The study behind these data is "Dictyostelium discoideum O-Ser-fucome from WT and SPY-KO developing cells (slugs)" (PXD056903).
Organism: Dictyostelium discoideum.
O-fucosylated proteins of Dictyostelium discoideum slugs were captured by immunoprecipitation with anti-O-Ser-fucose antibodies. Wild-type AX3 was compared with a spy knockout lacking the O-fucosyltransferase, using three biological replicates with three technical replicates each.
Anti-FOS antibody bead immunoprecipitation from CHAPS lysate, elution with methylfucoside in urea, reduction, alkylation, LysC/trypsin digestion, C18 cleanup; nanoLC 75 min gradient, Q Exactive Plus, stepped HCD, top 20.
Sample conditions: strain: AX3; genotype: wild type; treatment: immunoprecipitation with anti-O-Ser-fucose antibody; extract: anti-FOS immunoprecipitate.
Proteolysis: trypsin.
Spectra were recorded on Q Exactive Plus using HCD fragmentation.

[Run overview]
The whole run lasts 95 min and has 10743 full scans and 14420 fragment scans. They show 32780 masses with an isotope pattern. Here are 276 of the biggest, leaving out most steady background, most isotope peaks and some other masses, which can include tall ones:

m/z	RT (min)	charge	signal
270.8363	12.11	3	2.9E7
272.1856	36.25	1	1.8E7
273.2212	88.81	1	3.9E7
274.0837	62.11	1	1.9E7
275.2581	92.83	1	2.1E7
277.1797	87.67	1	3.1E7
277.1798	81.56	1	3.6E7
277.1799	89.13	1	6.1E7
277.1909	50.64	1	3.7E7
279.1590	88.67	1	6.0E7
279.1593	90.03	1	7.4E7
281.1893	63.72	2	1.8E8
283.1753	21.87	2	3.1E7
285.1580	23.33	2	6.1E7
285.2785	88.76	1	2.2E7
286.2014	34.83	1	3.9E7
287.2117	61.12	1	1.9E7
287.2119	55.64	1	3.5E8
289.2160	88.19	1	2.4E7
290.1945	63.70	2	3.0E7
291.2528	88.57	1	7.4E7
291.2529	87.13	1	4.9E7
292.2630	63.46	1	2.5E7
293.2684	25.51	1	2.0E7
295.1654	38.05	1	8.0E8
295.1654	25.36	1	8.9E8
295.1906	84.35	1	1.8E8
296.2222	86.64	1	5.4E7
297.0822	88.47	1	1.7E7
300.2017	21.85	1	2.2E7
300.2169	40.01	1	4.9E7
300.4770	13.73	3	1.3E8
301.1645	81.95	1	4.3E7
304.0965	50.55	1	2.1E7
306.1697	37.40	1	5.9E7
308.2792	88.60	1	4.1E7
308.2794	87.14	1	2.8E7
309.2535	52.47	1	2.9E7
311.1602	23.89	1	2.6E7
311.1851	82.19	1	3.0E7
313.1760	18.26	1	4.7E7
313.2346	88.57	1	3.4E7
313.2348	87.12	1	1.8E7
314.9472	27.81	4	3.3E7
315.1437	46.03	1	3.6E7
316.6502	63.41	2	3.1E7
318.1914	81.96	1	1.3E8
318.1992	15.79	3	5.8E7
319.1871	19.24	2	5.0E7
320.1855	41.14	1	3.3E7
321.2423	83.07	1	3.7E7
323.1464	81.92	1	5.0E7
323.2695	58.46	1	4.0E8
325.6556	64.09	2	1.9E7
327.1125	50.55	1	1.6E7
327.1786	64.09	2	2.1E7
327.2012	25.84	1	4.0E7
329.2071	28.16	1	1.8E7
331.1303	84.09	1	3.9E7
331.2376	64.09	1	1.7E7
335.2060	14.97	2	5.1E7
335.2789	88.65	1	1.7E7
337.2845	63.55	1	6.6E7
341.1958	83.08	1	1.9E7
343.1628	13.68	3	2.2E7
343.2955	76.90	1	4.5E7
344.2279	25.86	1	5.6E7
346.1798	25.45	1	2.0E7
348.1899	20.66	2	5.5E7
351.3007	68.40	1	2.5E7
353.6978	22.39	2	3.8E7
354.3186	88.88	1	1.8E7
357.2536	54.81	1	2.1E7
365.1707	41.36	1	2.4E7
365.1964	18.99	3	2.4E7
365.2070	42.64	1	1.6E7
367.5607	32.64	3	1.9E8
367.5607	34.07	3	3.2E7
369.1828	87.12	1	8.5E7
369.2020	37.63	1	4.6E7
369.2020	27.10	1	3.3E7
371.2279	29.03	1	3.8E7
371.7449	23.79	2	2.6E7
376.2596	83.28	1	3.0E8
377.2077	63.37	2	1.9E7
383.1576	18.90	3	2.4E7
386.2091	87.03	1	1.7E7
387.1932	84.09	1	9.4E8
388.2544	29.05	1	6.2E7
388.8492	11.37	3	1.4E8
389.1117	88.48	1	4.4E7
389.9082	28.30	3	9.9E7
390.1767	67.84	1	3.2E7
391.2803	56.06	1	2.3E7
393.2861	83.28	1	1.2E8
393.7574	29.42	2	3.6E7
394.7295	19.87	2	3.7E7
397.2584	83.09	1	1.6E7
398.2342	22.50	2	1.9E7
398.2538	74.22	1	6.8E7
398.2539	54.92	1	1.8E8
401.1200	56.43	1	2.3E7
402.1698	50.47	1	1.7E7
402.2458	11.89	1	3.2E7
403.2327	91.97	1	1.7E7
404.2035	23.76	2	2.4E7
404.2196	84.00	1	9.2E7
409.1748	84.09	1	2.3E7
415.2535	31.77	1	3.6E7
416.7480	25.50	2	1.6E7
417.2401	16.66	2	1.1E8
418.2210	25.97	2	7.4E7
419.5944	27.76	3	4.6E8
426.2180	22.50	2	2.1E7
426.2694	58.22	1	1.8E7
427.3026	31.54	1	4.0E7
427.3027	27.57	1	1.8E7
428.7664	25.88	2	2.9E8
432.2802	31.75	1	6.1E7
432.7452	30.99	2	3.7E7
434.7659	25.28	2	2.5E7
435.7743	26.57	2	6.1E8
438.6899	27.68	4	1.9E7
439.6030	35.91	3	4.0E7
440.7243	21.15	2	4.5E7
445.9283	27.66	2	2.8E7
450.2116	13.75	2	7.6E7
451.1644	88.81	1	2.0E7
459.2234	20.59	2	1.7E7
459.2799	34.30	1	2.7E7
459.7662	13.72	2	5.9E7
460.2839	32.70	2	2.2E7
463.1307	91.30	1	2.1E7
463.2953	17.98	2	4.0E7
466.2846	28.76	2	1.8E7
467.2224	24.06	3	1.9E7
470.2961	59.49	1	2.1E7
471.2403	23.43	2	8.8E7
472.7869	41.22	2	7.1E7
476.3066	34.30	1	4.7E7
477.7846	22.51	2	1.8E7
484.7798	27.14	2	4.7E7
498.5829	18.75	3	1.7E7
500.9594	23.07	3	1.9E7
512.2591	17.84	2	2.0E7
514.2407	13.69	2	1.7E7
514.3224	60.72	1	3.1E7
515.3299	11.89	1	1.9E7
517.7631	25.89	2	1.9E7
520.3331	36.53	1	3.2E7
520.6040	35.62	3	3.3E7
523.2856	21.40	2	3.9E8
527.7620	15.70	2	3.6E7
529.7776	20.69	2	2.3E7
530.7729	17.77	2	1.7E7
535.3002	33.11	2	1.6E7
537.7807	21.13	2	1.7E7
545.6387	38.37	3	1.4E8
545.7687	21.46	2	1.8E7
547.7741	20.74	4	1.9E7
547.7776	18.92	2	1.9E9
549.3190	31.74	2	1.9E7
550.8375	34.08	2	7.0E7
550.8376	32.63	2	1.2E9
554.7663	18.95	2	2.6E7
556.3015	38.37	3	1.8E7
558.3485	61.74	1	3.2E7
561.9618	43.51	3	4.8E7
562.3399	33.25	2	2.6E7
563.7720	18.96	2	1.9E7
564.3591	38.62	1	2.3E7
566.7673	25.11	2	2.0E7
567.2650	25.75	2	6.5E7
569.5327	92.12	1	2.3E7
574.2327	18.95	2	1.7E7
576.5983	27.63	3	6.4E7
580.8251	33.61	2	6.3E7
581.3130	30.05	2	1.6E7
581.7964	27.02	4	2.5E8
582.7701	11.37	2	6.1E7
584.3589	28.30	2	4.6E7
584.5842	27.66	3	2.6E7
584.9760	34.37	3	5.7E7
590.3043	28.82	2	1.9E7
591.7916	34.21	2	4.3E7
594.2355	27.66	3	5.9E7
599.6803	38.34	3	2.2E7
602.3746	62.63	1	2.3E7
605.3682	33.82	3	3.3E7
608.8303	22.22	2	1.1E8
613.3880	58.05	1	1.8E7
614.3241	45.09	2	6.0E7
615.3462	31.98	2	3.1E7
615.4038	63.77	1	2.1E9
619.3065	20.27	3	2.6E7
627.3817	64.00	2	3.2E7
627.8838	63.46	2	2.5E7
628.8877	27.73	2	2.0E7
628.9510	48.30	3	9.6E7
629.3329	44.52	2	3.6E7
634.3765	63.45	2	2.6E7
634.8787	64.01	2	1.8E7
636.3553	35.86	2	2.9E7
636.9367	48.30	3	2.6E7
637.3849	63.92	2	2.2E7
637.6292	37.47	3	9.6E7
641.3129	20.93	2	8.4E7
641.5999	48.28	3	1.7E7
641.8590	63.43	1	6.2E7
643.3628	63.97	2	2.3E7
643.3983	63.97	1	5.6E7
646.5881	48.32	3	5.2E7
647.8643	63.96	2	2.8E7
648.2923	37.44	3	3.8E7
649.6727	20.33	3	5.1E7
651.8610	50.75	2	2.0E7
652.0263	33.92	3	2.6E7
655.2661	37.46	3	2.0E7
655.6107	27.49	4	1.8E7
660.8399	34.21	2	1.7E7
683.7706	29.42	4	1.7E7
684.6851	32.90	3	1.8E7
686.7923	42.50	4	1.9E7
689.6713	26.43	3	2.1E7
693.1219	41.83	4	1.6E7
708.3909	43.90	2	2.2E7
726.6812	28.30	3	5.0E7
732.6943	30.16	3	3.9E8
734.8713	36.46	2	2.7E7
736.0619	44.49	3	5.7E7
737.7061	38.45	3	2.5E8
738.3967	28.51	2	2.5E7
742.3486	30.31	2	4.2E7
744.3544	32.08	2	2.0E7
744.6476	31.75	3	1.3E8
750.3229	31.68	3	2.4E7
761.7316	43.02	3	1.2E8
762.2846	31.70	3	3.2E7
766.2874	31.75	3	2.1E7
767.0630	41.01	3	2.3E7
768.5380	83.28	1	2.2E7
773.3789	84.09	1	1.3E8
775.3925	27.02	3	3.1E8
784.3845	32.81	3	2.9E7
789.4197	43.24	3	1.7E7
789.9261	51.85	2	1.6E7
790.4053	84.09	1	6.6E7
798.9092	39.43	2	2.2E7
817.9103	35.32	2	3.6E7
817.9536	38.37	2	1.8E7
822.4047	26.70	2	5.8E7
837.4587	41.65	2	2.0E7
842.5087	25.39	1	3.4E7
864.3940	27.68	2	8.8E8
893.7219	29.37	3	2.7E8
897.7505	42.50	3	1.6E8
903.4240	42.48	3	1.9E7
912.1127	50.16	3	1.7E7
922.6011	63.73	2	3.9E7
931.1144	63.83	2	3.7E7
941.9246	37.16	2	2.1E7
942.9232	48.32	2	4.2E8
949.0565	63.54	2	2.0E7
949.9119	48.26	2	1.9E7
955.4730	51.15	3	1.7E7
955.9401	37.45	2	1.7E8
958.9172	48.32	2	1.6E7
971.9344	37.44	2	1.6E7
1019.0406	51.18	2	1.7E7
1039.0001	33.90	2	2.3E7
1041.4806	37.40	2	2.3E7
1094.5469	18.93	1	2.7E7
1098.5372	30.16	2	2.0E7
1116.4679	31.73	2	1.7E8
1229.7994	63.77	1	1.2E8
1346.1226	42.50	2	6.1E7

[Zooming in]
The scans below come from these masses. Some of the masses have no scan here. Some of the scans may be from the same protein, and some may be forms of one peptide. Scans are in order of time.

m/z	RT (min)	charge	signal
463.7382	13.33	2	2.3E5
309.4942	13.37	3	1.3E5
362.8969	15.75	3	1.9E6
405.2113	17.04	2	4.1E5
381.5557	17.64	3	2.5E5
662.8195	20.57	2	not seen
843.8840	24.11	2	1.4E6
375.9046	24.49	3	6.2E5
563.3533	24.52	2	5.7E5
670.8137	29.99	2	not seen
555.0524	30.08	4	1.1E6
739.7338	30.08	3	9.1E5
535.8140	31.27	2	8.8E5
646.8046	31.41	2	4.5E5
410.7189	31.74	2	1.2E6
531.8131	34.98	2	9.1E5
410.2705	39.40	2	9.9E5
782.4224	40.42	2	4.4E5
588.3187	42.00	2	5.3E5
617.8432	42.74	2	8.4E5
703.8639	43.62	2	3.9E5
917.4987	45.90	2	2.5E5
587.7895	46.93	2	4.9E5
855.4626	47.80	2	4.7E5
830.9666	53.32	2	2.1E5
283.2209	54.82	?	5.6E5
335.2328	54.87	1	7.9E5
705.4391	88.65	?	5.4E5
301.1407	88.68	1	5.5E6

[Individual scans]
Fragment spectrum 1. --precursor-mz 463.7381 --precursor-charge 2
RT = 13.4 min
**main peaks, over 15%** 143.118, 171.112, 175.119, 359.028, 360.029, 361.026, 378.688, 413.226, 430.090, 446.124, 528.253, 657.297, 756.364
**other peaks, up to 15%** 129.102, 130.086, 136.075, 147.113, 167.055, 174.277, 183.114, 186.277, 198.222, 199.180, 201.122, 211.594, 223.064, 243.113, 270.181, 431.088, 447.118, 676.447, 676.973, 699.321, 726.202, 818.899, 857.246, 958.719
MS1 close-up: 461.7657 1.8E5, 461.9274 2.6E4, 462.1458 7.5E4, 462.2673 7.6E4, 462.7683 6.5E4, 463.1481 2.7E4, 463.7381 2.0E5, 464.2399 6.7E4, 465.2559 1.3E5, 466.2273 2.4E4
Peptide call: GIVEDTHR, confident, 99%
Source protein: cAMP-regulated D2 protein (D2, P18142)
Fragment annotation: 143.118 a2 | 171.112 b2 | 175.119 y1 | 270.181 b3 | 378.688 y6^2+ | 413.226 y3 | 528.253 y4 | 657.297 y5 | 756.364 y6

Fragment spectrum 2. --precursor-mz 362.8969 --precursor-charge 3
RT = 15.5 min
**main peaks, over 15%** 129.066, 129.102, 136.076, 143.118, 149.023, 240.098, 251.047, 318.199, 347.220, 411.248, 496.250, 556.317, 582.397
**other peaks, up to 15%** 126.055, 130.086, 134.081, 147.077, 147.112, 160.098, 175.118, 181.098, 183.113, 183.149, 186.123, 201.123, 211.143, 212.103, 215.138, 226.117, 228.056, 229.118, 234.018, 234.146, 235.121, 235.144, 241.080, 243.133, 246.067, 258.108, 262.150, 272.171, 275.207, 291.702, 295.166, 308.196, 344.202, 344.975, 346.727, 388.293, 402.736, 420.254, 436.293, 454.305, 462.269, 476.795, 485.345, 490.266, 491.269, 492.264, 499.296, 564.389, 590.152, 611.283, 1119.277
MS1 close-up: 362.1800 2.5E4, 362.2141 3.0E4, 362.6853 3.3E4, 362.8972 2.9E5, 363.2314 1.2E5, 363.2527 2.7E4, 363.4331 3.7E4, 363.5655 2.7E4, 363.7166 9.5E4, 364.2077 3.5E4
Peptide call: unassigned

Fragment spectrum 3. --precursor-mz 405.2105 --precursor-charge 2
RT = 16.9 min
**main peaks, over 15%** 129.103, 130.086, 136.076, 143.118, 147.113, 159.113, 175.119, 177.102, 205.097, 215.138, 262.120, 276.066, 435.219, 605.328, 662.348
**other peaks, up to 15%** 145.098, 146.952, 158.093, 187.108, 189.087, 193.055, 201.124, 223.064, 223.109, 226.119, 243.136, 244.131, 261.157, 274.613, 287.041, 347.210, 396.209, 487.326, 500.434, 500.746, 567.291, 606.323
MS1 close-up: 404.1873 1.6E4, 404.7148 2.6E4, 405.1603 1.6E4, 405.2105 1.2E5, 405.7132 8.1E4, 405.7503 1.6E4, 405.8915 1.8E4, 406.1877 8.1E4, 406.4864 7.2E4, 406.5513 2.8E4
Peptide call: FGGISSNK, confident, 99%
Source protein: Integrator complex subunit 6 homolog (ints6, Q54Z23)
Fragment annotation: 129.103 y1-H2O | 130.086 y1-NH3 | 147.113 y1 | 177.102 a2 | 201.124 internal IS | 205.097 b2 | 244.131 y2-NH3 | 261.157 y2 | 262.120 b3 | 396.209 prec-H2O^2+ | 435.219 y4 | 605.328 y6 | 662.348 y7

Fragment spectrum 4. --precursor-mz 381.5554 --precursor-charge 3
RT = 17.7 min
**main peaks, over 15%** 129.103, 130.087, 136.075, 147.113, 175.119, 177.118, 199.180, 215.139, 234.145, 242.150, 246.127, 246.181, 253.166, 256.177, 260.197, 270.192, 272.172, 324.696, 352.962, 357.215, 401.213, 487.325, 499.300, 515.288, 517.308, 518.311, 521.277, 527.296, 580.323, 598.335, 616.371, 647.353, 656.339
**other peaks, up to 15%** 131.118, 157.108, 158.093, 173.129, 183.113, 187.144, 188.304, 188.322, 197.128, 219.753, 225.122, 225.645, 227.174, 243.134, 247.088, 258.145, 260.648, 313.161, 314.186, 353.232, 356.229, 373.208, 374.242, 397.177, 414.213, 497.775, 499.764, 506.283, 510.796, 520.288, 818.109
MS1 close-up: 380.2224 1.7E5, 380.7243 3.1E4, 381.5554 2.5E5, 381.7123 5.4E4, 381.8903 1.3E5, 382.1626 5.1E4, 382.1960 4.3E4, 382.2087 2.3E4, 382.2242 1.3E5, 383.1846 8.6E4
Peptide call: IRQEEIQVK, confident, 99%
Source protein: Epidermal growth factor receptor substrate 15 homolog (eps15, Q54KI4)
Fragment annotation: 129.103 y1-H2O | 130.087 y1-NH3 | 147.113 y1 | 246.181 y2 | 253.166 b2-NH3 | 270.192 b2 | 356.229 y3-H2O | 357.215 y3-NH3 | 373.208 y6^2+ | 374.242 y3 | 414.213 internal RQE | 487.325 y4 | 499.300 a4 | 506.283 y8-H2O^2+ | 515.288 y8^2+ | 527.296 b4 | 616.371 y5 | 656.339 b5

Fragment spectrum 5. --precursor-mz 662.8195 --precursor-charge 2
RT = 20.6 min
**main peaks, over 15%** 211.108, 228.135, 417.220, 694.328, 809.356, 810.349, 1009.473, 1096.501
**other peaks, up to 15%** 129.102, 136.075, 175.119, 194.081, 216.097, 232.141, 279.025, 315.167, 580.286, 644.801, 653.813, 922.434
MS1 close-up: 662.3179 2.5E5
Peptide call: VQSSIDNYGQGR as its M+1 isotope, confident, 99%
Source protein: Integrator complex subunit 6 homolog (ints6, Q54Z23)
Fragment annotation: 136.075 immonium Y | 175.119 y1 | 211.108 b2-NH3 | 216.097 internal QS | 228.135 b2 | 232.141 y2 | 315.167 b3 | 417.220 y4 | 580.286 y5 | 653.813 prec-NH3^2+ | 694.328 y6 | 809.356 y7 | 922.434 y8 | 1009.473 y9 | 1096.501 y10

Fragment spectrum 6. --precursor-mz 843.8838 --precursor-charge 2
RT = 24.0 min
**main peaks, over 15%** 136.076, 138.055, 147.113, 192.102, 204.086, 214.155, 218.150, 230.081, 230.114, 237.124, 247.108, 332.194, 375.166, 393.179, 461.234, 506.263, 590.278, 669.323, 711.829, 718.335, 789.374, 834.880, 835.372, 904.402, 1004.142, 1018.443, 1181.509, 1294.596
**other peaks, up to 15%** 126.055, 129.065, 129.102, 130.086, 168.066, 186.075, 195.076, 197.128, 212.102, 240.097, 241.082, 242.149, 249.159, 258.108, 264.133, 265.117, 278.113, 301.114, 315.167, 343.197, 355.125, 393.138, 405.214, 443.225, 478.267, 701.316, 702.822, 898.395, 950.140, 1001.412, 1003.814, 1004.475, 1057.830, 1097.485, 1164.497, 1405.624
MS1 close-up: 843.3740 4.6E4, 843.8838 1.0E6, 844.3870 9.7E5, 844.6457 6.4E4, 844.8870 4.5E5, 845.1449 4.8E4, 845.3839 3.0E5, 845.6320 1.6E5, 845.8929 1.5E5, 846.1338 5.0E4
Peptide call: YTQLYNDAQEENAK, confident, 99%
Source protein: ATP synthase F(1) complex subunit delta, mitochondrial (atp5f1d, Q55F42)
Fragment annotation: 129.102 y1-H2O | 130.086 y1-NH3 | 136.076 immonium Y | 147.113 y1 | 212.102 internal TQ-H2O | 214.155 internal QL-CO | 218.150 y2 | 230.114 internal TQ | 237.124 a2 | 240.097 internal QE-H2O | 242.149 internal QL | 247.108 b2-H2O | 258.108 internal QE | 265.117 b2 | 278.113 internal YN | 301.114 internal NDA | 315.167 y3-NH3 | 332.194 y3 | 343.197 internal TQL | 375.166 b3-H2O | 393.138 internal YND | 393.179 b3 | 405.214 internal QLY | 443.225 y4-H2O | 461.234 y4 | 478.267 a4 | 506.263 b4 | 590.278 y5 | 669.323 b5 | 701.316 y6-NH3 | 702.822 y12-H2O^2+ | 711.829 y12^2+ | 718.335 y6 | 789.374 y7 | 834.880 prec-H2O^2+ | 835.372 prec-NH3^2+ | 898.395 b7 | 904.402 y8 | 1001.412 y9-NH3 | 1018.443 y9 | 1097.485 b9 | 1181.509 y10 | 1294.596 y11 | 1405.624 y12-NH3

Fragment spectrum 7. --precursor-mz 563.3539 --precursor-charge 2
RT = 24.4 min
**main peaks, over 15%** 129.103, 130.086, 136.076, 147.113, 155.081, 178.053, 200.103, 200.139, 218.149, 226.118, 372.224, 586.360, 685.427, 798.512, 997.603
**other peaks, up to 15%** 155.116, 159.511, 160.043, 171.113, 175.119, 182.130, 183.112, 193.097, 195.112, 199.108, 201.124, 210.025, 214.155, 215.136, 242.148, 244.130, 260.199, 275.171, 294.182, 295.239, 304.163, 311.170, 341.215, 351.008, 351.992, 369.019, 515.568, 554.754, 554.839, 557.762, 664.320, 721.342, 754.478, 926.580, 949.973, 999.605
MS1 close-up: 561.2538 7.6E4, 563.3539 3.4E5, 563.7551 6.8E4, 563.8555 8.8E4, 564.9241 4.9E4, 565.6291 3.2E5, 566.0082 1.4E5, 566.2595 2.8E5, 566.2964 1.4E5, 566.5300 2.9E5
Peptide call: KAQLVTLPGAK, confident, 99%
Source protein: ATP synthase F(1) complex subunit delta, mitochondrial (atp5f1d, Q55F42)
Fragment annotation: 129.103 y1-H2O | 130.086 y1-NH3 | 147.113 y1 | 155.081 internal PG | 182.130 b2-H2O | 183.112 b2-NH3 | 200.103 internal AQ | 200.139 b2 | 201.124 y2-NH3 | 214.155 internal QL-CO | 218.149 y2 | 226.118 internal PGA | 242.148 internal QL | 275.171 y3 | 311.170 b3-NH3 | 372.224 y4 | 554.839 prec-NH3^2+ | 586.360 y6 | 685.427 y7 | 754.478 b7 | 798.512 y8 | 926.580 y9 | 997.603 y10

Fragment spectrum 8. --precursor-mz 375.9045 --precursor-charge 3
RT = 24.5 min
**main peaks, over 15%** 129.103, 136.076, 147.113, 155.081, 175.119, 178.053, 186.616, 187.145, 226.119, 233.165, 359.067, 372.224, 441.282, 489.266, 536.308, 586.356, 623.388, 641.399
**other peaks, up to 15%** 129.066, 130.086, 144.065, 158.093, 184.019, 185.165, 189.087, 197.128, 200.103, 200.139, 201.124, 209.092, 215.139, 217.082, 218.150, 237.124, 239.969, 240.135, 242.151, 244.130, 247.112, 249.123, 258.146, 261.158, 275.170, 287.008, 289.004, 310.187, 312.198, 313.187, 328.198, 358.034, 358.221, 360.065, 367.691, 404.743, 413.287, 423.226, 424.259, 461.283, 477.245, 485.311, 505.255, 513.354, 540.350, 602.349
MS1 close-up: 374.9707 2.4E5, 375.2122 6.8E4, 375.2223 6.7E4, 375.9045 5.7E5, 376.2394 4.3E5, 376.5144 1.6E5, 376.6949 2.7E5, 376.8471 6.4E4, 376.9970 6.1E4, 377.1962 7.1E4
Same neutral mass as scan 7, in a different charge state and at about the same time. Recurring here: scan 7's b2, y1, y2, y3, y4 and y6.
Peptide call: KAQLVTLPGAK, confident, 99%
Source protein: ATP synthase F(1) complex subunit delta, mitochondrial (atp5f1d, Q55F42)
Fragment annotation: 129.066 internal GA | 129.103 y1-H2O | 130.086 y1-NH3 | 147.113 y1 | 155.081 internal PG | 186.616 y4^2+ | 187.145 internal TL-CO | 197.128 internal TL-H2O | 200.103 internal AQ | 200.139 b2 | 201.124 y2-NH3 | 215.139 internal TL | 218.150 y2 | 226.119 internal PGA | 242.151 internal QL | 258.146 y3-NH3 | 275.170 y3 | 310.187 b3-H2O | 312.198 b6-H2O^2+ | 313.187 internal AQL | 328.198 b3 | 372.224 y4 | 413.287 a4 | 424.259 b4-NH3 | 441.282 b4 | 485.311 y5 | 540.350 b5 | 586.356 y6 | 623.388 b6-H2O | 641.399 b6

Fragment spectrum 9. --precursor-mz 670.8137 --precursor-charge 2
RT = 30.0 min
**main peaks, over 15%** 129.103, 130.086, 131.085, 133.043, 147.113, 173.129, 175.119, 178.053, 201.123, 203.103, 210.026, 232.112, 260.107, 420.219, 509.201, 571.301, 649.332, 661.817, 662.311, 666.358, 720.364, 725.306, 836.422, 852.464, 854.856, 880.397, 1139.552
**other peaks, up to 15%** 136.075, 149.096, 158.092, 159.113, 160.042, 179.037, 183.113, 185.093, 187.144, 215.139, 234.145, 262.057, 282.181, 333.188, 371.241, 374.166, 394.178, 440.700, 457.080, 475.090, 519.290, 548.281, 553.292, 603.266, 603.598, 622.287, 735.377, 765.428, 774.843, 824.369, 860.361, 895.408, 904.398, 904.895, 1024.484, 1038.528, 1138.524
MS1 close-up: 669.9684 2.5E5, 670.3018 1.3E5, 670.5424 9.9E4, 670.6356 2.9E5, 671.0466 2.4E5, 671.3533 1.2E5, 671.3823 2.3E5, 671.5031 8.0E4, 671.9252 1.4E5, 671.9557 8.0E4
Peptide call: TTNGMTLLDC(cam)SK, confident, 99%
Source protein: Integrator complex subunit 6 homolog (ints6, Q54Z23)
Fragment annotation: 129.103 y1-H2O | 130.086 y1-NH3 | 133.043 immonium C(cam) | 147.113 y1 | 185.093 b2-H2O | 203.103 b2 | 234.145 y2 | 374.166 b4 | 394.178 y3 | 509.201 y4 | 622.287 y5 | 661.817 prec-H2O^2+ | 662.311 prec-NH3^2+ | 735.377 y6 | 836.422 y7 | 1024.484 y9 | 1138.524 y10

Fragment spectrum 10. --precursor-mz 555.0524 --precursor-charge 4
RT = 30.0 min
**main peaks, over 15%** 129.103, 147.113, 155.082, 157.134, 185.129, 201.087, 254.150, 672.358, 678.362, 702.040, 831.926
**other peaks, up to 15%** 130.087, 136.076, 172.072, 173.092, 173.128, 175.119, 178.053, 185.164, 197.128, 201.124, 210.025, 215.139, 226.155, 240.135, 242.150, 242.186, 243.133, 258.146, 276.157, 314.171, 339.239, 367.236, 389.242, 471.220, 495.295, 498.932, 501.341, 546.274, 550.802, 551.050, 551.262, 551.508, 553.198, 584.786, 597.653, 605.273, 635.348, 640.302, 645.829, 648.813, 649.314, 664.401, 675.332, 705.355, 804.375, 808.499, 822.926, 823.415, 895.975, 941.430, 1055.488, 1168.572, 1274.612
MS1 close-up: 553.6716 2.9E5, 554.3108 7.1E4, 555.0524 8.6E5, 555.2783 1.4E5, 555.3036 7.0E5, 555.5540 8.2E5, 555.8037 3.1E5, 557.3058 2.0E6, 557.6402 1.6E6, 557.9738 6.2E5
Peptide call: IAELKPGVIQINHENGDLEK, confident, 99%
Source protein: ATP synthase F(1) complex subunit delta, mitochondrial (atp5f1d, Q55F42)
Fragment annotation: 129.103 y1-H2O | 130.087 y1-NH3 | 147.113 y1 | 155.082 internal PG | 157.134 a2 | 172.072 internal NG | 173.092 internal AE-CO | 185.129 b2 | 201.087 internal AE | 215.139 internal EL-CO | 226.155 internal KP | 242.150 internal IQ | 242.186 internal LK | 243.133 internal EL | 254.150 internal PGV | 258.146 y2-H2O | 276.157 y2 | 314.171 b3 | 339.239 internal LKP | 367.236 internal PGVI | 389.242 y3 | 471.220 y8^2+ | 495.295 internal PGVIQ | 550.802 prec-NH3^4+ | 551.050 prec-NH3^4+ 13C | 584.786 y10^2+ | 597.653 y16^3+ | 635.348 y17^3+ | 640.302 y11-NH3^2+ | 648.813 y11^2+ | 649.314 y11^2+ 13C | 675.332 y6 | 678.362 y18^3+ | 702.040 y19^3+ | 705.355 y12^2+ | 804.375 y7 | 808.499 b8 | 822.926 y15-H2O^2+ | 823.415 y15-NH3^2+ | 831.926 y15^2+ | 895.975 y16^2+ | 941.430 y8 | 1168.572 y10

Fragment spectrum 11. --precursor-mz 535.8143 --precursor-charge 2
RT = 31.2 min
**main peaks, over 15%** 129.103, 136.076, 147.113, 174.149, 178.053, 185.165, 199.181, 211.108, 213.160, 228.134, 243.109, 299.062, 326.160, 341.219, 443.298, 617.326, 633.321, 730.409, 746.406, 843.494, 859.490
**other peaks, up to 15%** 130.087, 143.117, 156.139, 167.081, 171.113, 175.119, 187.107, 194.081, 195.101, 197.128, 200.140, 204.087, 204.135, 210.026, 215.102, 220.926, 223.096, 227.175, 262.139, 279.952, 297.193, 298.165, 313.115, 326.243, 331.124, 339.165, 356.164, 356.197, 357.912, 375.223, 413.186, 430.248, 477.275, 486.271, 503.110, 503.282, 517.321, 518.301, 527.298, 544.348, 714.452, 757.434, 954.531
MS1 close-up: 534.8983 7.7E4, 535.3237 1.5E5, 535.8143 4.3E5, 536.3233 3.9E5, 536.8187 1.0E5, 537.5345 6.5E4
Peptide call: VQLLNQLDK, confident, 99%
Source protein: Integrator complex subunit 6 homolog (ints6, Q54Z23)
Fragment annotation: 129.103 y1-H2O | 130.087 y1-NH3 | 147.113 y1 | 200.140 a2 | 211.108 b2-NH3 | 228.134 b2 | 262.139 y2 | 341.219 b3 | 375.223 y3 | 477.275 y8-H2O^2+ | 503.282 y4 | 527.298 prec-NH3^2+ | 617.326 y5 | 730.409 y6 | 843.494 y7 | 954.531 y8-NH3

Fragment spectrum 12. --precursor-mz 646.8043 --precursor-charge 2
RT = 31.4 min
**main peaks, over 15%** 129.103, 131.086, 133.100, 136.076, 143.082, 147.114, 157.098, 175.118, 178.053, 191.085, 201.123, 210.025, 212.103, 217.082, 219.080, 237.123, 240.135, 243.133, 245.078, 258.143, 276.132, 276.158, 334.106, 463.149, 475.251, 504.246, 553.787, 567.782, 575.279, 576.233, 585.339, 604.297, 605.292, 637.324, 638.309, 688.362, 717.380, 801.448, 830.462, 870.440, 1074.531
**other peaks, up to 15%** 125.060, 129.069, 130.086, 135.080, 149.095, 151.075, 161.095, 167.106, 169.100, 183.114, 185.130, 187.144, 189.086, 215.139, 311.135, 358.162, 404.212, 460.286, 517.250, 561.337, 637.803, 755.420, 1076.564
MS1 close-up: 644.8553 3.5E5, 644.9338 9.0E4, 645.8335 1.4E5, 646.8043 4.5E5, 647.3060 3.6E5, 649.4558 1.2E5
Peptide call: SMDEILEAQEK, confident, 99%
Source protein: a variant or close relative of cAMP-regulated D2 protein (D2, P18142)
Fragment annotation: 129.103 y1-H2O | 130.086 y1-NH3 | 147.114 y1 | 191.085 a2 | 219.080 b2 | 258.143 y2-H2O | 276.158 y2 | 334.106 b3 | 358.162 internal DEI | 404.212 y3 | 463.149 b4 | 475.251 y4 | 576.233 b5 | 604.297 y5 | 637.803 prec-H2O^2+ | 717.380 y6 | 830.462 y7 | 1074.531 y9

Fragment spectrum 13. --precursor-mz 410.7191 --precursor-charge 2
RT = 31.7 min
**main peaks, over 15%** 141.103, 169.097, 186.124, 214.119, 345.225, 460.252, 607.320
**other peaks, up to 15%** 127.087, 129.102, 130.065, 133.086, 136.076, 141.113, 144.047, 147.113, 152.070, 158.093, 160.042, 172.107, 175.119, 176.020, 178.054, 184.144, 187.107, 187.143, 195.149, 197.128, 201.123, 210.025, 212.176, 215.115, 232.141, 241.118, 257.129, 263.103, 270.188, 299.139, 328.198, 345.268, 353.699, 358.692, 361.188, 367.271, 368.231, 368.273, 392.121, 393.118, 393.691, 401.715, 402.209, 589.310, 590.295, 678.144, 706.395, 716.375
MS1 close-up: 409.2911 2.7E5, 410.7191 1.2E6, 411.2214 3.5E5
Peptide call: NVFDIGR, confident, 99%
Source protein: Integrator complex subunit 6 homolog (ints6, Q54Z23)
Fragment annotation: 158.093 y1-NH3 | 175.119 y1 | 186.124 a2 | 214.119 b2 | 215.115 y2-NH3 | 232.141 y2 | 263.103 internal FD | 328.198 y3-NH3 | 345.225 y3 | 353.699 y6^2+ | 361.188 b3 | 401.715 prec-H2O^2+ | 402.209 prec-NH3^2+ | 460.252 y4 | 589.310 y5-H2O | 590.295 y5-NH3 | 607.320 y5 | 706.395 y6

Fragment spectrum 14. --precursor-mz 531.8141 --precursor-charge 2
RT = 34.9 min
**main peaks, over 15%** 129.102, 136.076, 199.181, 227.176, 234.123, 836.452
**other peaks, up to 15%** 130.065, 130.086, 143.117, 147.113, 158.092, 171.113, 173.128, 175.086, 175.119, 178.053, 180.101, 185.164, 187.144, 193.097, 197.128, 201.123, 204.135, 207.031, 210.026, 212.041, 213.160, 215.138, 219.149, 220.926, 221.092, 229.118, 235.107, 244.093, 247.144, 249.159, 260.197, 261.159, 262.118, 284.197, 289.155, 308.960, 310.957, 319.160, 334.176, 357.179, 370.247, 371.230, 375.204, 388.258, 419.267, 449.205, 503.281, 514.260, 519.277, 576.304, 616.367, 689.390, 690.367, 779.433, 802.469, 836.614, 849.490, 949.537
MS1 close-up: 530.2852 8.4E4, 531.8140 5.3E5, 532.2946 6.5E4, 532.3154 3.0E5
Peptide call: LIGYIDQIK, confident, 99%
Source protein: Integrator complex subunit 6 homolog (ints6, Q54Z23)
Fragment annotation: 129.102 y1-H2O | 130.086 y1-NH3 | 136.076 immonium Y | 143.117 internal IG-CO | 147.113 y1 | 171.113 internal IG | 193.097 internal GY-CO | 199.181 a2 | 201.123 internal ID-CO | 221.092 internal GY | 227.176 b2 | 229.118 internal ID | 244.093 internal DQ | 260.197 y2 | 284.197 b3 | 334.176 internal IGY | 357.179 internal IDQ | 370.247 y3-H2O | 371.230 y3-NH3 | 388.258 y3 | 449.205 internal GYID | 503.281 y4 | 616.367 y5 | 779.433 y6 | 836.452 y7 | 949.537 y8
Apparently also in the isolation window: NFILGTVDGK [z=2] - 204.135 y2 | 262.118 b2 | 319.160 y3 | 375.204 b3 | 519.277 y5 | 802.469 y8

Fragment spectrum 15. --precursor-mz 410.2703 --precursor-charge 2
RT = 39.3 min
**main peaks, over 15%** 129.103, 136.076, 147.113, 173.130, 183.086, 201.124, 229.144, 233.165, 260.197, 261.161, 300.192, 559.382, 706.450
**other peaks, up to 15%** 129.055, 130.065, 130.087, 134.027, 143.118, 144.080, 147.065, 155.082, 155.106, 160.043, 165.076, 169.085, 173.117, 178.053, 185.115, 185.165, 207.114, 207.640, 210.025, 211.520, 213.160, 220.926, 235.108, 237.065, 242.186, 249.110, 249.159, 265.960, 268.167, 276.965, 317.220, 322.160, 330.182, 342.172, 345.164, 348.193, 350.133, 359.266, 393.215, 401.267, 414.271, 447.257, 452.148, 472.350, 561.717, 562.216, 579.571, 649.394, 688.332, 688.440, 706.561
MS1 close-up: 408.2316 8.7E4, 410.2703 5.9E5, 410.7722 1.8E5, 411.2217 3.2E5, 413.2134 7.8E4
Peptide call: LFSIVLK, fairly confident, 95%
Source protein: Integrator complex subunit 6 homolog (ints6, Q54Z23) (or a close relative)
Fragment annotation: 129.103 y1-H2O | 130.087 y1-NH3 | 147.113 y1 | 173.130 internal SI-CO | 185.165 internal IV-CO | 201.124 internal SI | 207.114 internal FS-CO | 213.160 internal IV | 233.165 a2 | 235.108 internal FS | 242.186 y2-H2O | 260.197 y2 | 261.161 b2 | 300.192 internal SIV | 330.182 b3-H2O | 348.193 b3 | 359.266 y3 | 401.267 prec-H2O^2+ | 447.257 internal FSIV | 472.350 y4 | 559.382 y5 | 688.440 y6-H2O | 706.450 y6

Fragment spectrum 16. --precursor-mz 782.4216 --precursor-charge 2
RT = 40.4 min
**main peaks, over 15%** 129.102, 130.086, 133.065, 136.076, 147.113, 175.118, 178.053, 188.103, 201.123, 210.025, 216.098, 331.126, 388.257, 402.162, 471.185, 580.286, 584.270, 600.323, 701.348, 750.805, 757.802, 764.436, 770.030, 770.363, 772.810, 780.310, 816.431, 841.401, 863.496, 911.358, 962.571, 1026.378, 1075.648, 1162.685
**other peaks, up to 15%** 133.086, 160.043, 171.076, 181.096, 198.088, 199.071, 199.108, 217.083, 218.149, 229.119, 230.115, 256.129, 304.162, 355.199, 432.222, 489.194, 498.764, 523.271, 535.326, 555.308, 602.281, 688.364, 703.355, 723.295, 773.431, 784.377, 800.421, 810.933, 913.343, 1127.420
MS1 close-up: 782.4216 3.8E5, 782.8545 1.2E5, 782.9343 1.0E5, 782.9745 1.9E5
Peptide call: NTDASIVVTQFGAIK, confident, 99%
Source protein: cAMP-regulated D2 protein (D2, P18142)
Fragment annotation: 129.102 y1-H2O | 130.086 y1-NH3 | 147.113 y1 | 188.103 a2 | 198.088 b2-H2O | 199.071 b2-NH3 | 201.123 internal SI | 216.098 b2 | 217.083 internal TD | 230.115 internal TQ | 331.126 b3 | 388.257 y4 | 402.162 b4 | 471.185 b5-H2O | 489.194 b5 | 535.326 y5 | 584.270 b6-H2O | 602.281 b6 | 701.348 b7 | 764.436 y7 | 773.431 prec-H2O^2+ | 800.421 b8 | 863.496 y8 | 962.571 y9 | 1075.648 y10 | 1162.685 y11

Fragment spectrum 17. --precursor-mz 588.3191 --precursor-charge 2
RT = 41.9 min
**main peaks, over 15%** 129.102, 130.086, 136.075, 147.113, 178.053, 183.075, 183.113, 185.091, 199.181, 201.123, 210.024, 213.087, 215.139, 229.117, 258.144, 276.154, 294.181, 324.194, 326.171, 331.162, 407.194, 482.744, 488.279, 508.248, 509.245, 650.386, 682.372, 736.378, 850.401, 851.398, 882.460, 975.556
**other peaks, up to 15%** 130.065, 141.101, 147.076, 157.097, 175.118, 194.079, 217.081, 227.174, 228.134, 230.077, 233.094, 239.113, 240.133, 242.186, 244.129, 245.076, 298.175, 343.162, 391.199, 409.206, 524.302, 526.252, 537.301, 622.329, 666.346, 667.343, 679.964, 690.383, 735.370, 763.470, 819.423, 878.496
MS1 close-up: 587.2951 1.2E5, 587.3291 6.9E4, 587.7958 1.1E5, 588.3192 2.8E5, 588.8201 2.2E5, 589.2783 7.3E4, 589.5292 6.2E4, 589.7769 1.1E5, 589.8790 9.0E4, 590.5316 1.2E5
Peptide call: (ac)-SAPDILKDFK, confident, 99%
Source protein: Ragulator complex protein LAMTOR4 homolog (DDB_G0291948, Q54DY3)
Fragment annotation: 129.102 y1-H2O | 130.086 y1-NH3 | 147.113 y1 | 183.075 b2-H2O | 294.181 y2 | 326.171 internal PDI | 391.199 y3-H2O | 409.206 y3 | 488.279 y8^2+ | 526.252 b5 | 537.301 y4 | 650.386 y5 | 682.372 internal PDILKD | 763.470 y6 | 878.496 y7 | 882.460 b8 | 975.556 y8

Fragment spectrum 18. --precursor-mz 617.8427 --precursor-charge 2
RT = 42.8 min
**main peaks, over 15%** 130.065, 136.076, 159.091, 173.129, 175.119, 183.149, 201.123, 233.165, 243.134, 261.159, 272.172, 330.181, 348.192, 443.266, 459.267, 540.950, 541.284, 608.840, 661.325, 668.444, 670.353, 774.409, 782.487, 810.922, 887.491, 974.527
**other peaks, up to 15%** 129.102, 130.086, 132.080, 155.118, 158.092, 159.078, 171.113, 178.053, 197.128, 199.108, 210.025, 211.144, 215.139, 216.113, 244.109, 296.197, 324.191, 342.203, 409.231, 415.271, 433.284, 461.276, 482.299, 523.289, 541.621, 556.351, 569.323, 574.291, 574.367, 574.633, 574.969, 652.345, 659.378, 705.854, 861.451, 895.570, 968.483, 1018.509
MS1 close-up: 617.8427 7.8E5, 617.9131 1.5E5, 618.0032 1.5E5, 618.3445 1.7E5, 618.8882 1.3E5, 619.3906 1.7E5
Peptide call: LFSILSDGNLR, confident, 99%
Source protein: Integrator complex subunit 6 homolog (ints6, Q54Z23)
Fragment annotation: 158.092 y1-NH3 | 173.129 internal SI-CO | 175.119 y1 | 201.123 internal SI | 233.165 a2 | 261.159 b2 | 330.181 b3-H2O | 348.192 b3 | 433.284 a4 | 443.266 b4-H2O | 459.267 y4 | 461.276 b4 | 556.351 b5-H2O | 574.291 y5 | 608.840 prec-H2O^2+ | 661.325 y6 | 774.409 y7 | 887.491 y8 | 974.527 y9
Apparently also in the isolation window: TPPAGVFYQGWSATPIANGSLGHDIHHPR [z=5] - 199.108 b2 | 272.172 y2 | 409.231 y3 | 523.289 b6 | 659.378 y5 | 670.353 b7 | 968.483 y8

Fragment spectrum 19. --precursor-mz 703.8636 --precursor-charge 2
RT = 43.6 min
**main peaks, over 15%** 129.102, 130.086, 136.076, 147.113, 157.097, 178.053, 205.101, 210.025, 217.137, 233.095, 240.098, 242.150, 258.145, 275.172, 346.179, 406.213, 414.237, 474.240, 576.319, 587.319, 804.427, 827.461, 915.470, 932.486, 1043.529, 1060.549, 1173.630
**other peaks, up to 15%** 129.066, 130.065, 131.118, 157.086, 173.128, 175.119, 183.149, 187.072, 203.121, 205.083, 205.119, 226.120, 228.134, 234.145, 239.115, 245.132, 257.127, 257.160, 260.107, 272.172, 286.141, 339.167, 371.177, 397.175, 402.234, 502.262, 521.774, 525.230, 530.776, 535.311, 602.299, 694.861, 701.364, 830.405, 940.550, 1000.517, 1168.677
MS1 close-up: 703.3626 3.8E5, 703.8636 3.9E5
Peptide call: TMIQQVEGLMQK as its M+1 isotope, confident, 99%
Source protein: Integrator complex subunit 6 homolog (ints6, Q54Z23)
Fragment annotation: 129.102 y1-H2O | 130.086 y1-NH3 | 147.113 y1 | 187.072 internal EG | 205.101 a2 | 217.137 internal MI-CO | 228.134 internal QV | 233.095 b2 | 242.150 internal IQ | 245.132 internal MI | 257.127 internal QQ | 257.160 y2-H2O | 258.145 y2-NH3 | 260.107 internal MQ | 275.172 y2 | 286.141 internal VEG | 346.179 b3 | 406.213 y3 | 474.240 b4 | 502.262 y4-NH3 | 521.774 y9-H2O^2+ | 530.776 y9^2+ | 576.319 y5 | 587.319 y10^2+ | 602.299 b5 | 701.364 b6 | 804.427 y7 | 830.405 b7 | 915.470 y8-NH3 | 932.486 y8 | 1000.517 b9 | 1043.529 y9-NH3 | 1060.549 y9 | 1173.630 y10

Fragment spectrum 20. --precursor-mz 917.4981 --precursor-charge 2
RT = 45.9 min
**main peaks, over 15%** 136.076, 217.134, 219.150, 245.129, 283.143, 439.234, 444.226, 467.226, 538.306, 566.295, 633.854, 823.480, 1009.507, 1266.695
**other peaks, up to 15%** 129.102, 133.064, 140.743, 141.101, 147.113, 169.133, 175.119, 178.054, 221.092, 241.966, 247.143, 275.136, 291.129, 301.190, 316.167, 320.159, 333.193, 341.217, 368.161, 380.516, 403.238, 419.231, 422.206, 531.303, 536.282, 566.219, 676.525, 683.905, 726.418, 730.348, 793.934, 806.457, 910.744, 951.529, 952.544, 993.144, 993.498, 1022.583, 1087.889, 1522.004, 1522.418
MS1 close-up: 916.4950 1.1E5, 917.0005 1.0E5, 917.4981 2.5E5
Peptide call: VFYGVPFAQPPVNQLR as its M+2 isotope, confident, 99%
Source protein: cAMP-regulated D2 protein (D2, P18142)
Fragment annotation: 136.076 immonium Y | 175.119 y1 | 217.134 internal PF-CO | 219.150 a2 | 221.092 internal YG | 245.129 internal PF | 247.143 b2 | 316.167 internal PFA | 320.159 internal YGV | 368.161 internal FYG | 439.234 a4 | 444.226 internal PFAQ | 467.226 b4 | 536.282 internal PPVNQ | 566.295 b5 | 633.854 y11^2+ | 726.418 y6 | 806.457 y7-NH3 | 823.480 y7 | 951.529 y8 | 1009.507 b9 | 1022.583 y9 | 1266.695 y11

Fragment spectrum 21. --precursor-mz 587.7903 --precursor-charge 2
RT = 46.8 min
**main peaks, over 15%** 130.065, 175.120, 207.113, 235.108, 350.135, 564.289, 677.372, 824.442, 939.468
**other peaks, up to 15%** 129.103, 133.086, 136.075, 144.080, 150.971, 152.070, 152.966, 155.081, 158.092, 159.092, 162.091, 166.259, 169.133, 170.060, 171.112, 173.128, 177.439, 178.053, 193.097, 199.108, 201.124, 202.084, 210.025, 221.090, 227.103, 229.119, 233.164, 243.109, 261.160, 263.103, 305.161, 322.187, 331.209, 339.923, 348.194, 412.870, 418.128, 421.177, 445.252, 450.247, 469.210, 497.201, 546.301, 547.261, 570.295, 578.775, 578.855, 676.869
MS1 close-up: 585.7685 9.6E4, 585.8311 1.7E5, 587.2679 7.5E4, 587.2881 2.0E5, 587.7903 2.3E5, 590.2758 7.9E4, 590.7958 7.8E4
Peptide call: SFDFLNQFR as its M+1 isotope, confident, 99%
Source protein: Integrator complex subunit 6 homolog (ints6, Q54Z23)
Fragment annotation: 158.092 y1-NH3 | 175.120 y1 | 207.113 a2 | 233.164 internal FL-CO | 235.108 b2 | 243.109 internal NQ | 261.160 internal FL | 263.103 internal FD | 305.161 y2-NH3 | 322.187 y2 | 350.135 b3 | 450.247 y3 | 469.210 a4 | 497.201 b4 | 547.261 y4-NH3 | 564.289 y4 | 578.775 prec-NH3^2+ | 677.372 y5 | 824.442 y6 | 939.468 y7

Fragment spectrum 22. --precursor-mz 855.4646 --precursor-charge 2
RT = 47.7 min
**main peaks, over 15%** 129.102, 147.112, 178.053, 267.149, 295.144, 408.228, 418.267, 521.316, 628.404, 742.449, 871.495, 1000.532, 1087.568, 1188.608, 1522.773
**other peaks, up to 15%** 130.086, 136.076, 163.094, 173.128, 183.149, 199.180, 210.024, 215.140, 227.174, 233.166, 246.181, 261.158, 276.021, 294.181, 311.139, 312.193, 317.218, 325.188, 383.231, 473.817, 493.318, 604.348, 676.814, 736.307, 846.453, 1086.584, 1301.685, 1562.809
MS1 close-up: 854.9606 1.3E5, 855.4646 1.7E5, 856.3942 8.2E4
Peptide call: FFLITSEENPITAVK as its M+1 isotope, confident, 99%
Source protein: Integrator complex subunit 6 homolog (ints6, Q54Z23)
Fragment annotation: 129.102 y1-H2O | 130.086 y1-NH3 | 147.112 y1 | 199.180 internal LI-CO | 215.140 internal IT | 227.174 internal LI | 233.166 internal FL-CO | 246.181 y2 | 261.158 internal FL | 267.149 a2 | 294.181 internal PIT-H2O | 295.144 b2 | 312.193 internal PIT | 317.218 y3 | 325.188 internal NPI | 383.231 internal PITA | 408.228 b3 | 418.267 y4 | 493.318 a4 | 521.316 b4 | 604.348 b5-H2O | 628.404 y6 | 742.449 y7 | 846.453 prec-NH3^2+ | 871.495 y8 | 1000.532 y9 | 1087.568 y10 | 1188.608 y11 | 1301.685 y12 | 1562.809 b14

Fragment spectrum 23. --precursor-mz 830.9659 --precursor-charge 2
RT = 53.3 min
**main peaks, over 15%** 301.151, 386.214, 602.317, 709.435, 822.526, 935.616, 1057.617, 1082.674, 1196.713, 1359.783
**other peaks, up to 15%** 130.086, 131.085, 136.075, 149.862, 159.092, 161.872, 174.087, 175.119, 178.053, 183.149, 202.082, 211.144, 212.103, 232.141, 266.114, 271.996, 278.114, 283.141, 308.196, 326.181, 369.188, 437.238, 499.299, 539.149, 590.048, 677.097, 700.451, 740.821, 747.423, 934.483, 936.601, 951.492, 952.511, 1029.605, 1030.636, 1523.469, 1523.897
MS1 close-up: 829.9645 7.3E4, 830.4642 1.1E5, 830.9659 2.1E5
Peptide call: NSVYNFILPILPNR as its M+1 isotope, confident, 99%
Source protein: Glucosidase 2 subunit beta (DDB_G0271120, Q55BK1)
Fragment annotation: 136.075 immonium Y | 174.087 a2 | 175.119 y1 | 183.149 internal LP-CO | 202.082 b2 | 211.144 internal LP | 212.103 internal PN | 278.114 internal YN | 283.141 b3-H2O | 301.151 b3 | 369.188 y3-NH3 | 386.214 y3 | 499.299 y4 | 709.435 y6 | 822.526 y7 | 951.492 b8 | 1082.674 y9 | 1196.713 y10 | 1359.783 y11

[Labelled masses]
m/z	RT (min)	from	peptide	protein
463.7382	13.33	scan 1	GIVEDTHR	D2
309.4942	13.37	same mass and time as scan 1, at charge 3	GIVEDTHR	D2
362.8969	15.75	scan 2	unknown	-
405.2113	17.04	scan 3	FGGISSNK	ints6
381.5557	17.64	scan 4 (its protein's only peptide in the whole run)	IRQEEIQVK	eps15 (rests on one peptide)
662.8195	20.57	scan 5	VQSSIDNYGQGR as its M+1 isotope	ints6
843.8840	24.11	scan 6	YTQLYNDAQEENAK	atp5f1d
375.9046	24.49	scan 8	KAQLVTLPGAK	atp5f1d
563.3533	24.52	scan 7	KAQLVTLPGAK	atp5f1d
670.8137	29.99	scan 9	TTNGMTLLDC(cam)SK	ints6
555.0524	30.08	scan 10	IAELKPGVIQINHENGDLEK	atp5f1d
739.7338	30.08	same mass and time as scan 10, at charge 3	IAELKPGVIQINHENGDLEK	atp5f1d
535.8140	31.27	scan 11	VQLLNQLDK	ints6
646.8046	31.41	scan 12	SMDEILEAQEK	a variant or close relative of D2
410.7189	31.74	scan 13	NVFDIGR	ints6
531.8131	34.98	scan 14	LIGYIDQIK	ints6
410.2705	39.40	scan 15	LFSIVLK	ints6 (or a close relative)
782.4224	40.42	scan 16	NTDASIVVTQFGAIK	D2
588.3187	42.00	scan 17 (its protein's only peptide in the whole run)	(ac)-SAPDILKDFK	DDB_G0291948 (rests on one peptide)
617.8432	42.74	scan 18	LFSILSDGNLR	ints6
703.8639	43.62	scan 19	TMIQQVEGLMQK as its M+1 isotope	ints6
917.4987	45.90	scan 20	VFYGVPFAQPPVNQLR as its M+2 isotope	D2
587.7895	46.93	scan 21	SFDFLNQFR as its M+1 isotope	ints6
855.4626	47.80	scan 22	FFLITSEENPITAVK as its M+1 isotope	ints6
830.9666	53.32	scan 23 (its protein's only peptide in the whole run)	NSVYNFILPILPNR as its M+1 isotope	Glucosidase 2 subunit beta (Q55BK1) (rests on one peptide)
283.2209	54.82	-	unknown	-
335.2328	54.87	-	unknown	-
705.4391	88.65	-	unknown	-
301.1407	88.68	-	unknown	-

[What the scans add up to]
- Scans 1, 12, 16 and 20: 4 peptides of cAMP-regulated D2 protein (D2, P18142) or of its close relatives.
- Scans 3, 5, 9, 11, 13, 14, 15, 18, 19, 21 and 22: 11 peptides of Integrator complex subunit 6 homolog (ints6, Q54Z23). These scans cover residues 17-28, 49-63, 95-115, 168-182, 211-222, 578-593, 1066-1076 and 1099-1107 of its 1107 residues. 1 of the peptides could also come from a close relative.
- Scans 6, 7, 8 and 10: 3 peptides of ATP synthase F(1) complex subunit delta, mitochondrial (atp5f1d, Q55F42). These scans cover residues 53-63, 76-95 and 136-149 of its 170 residues.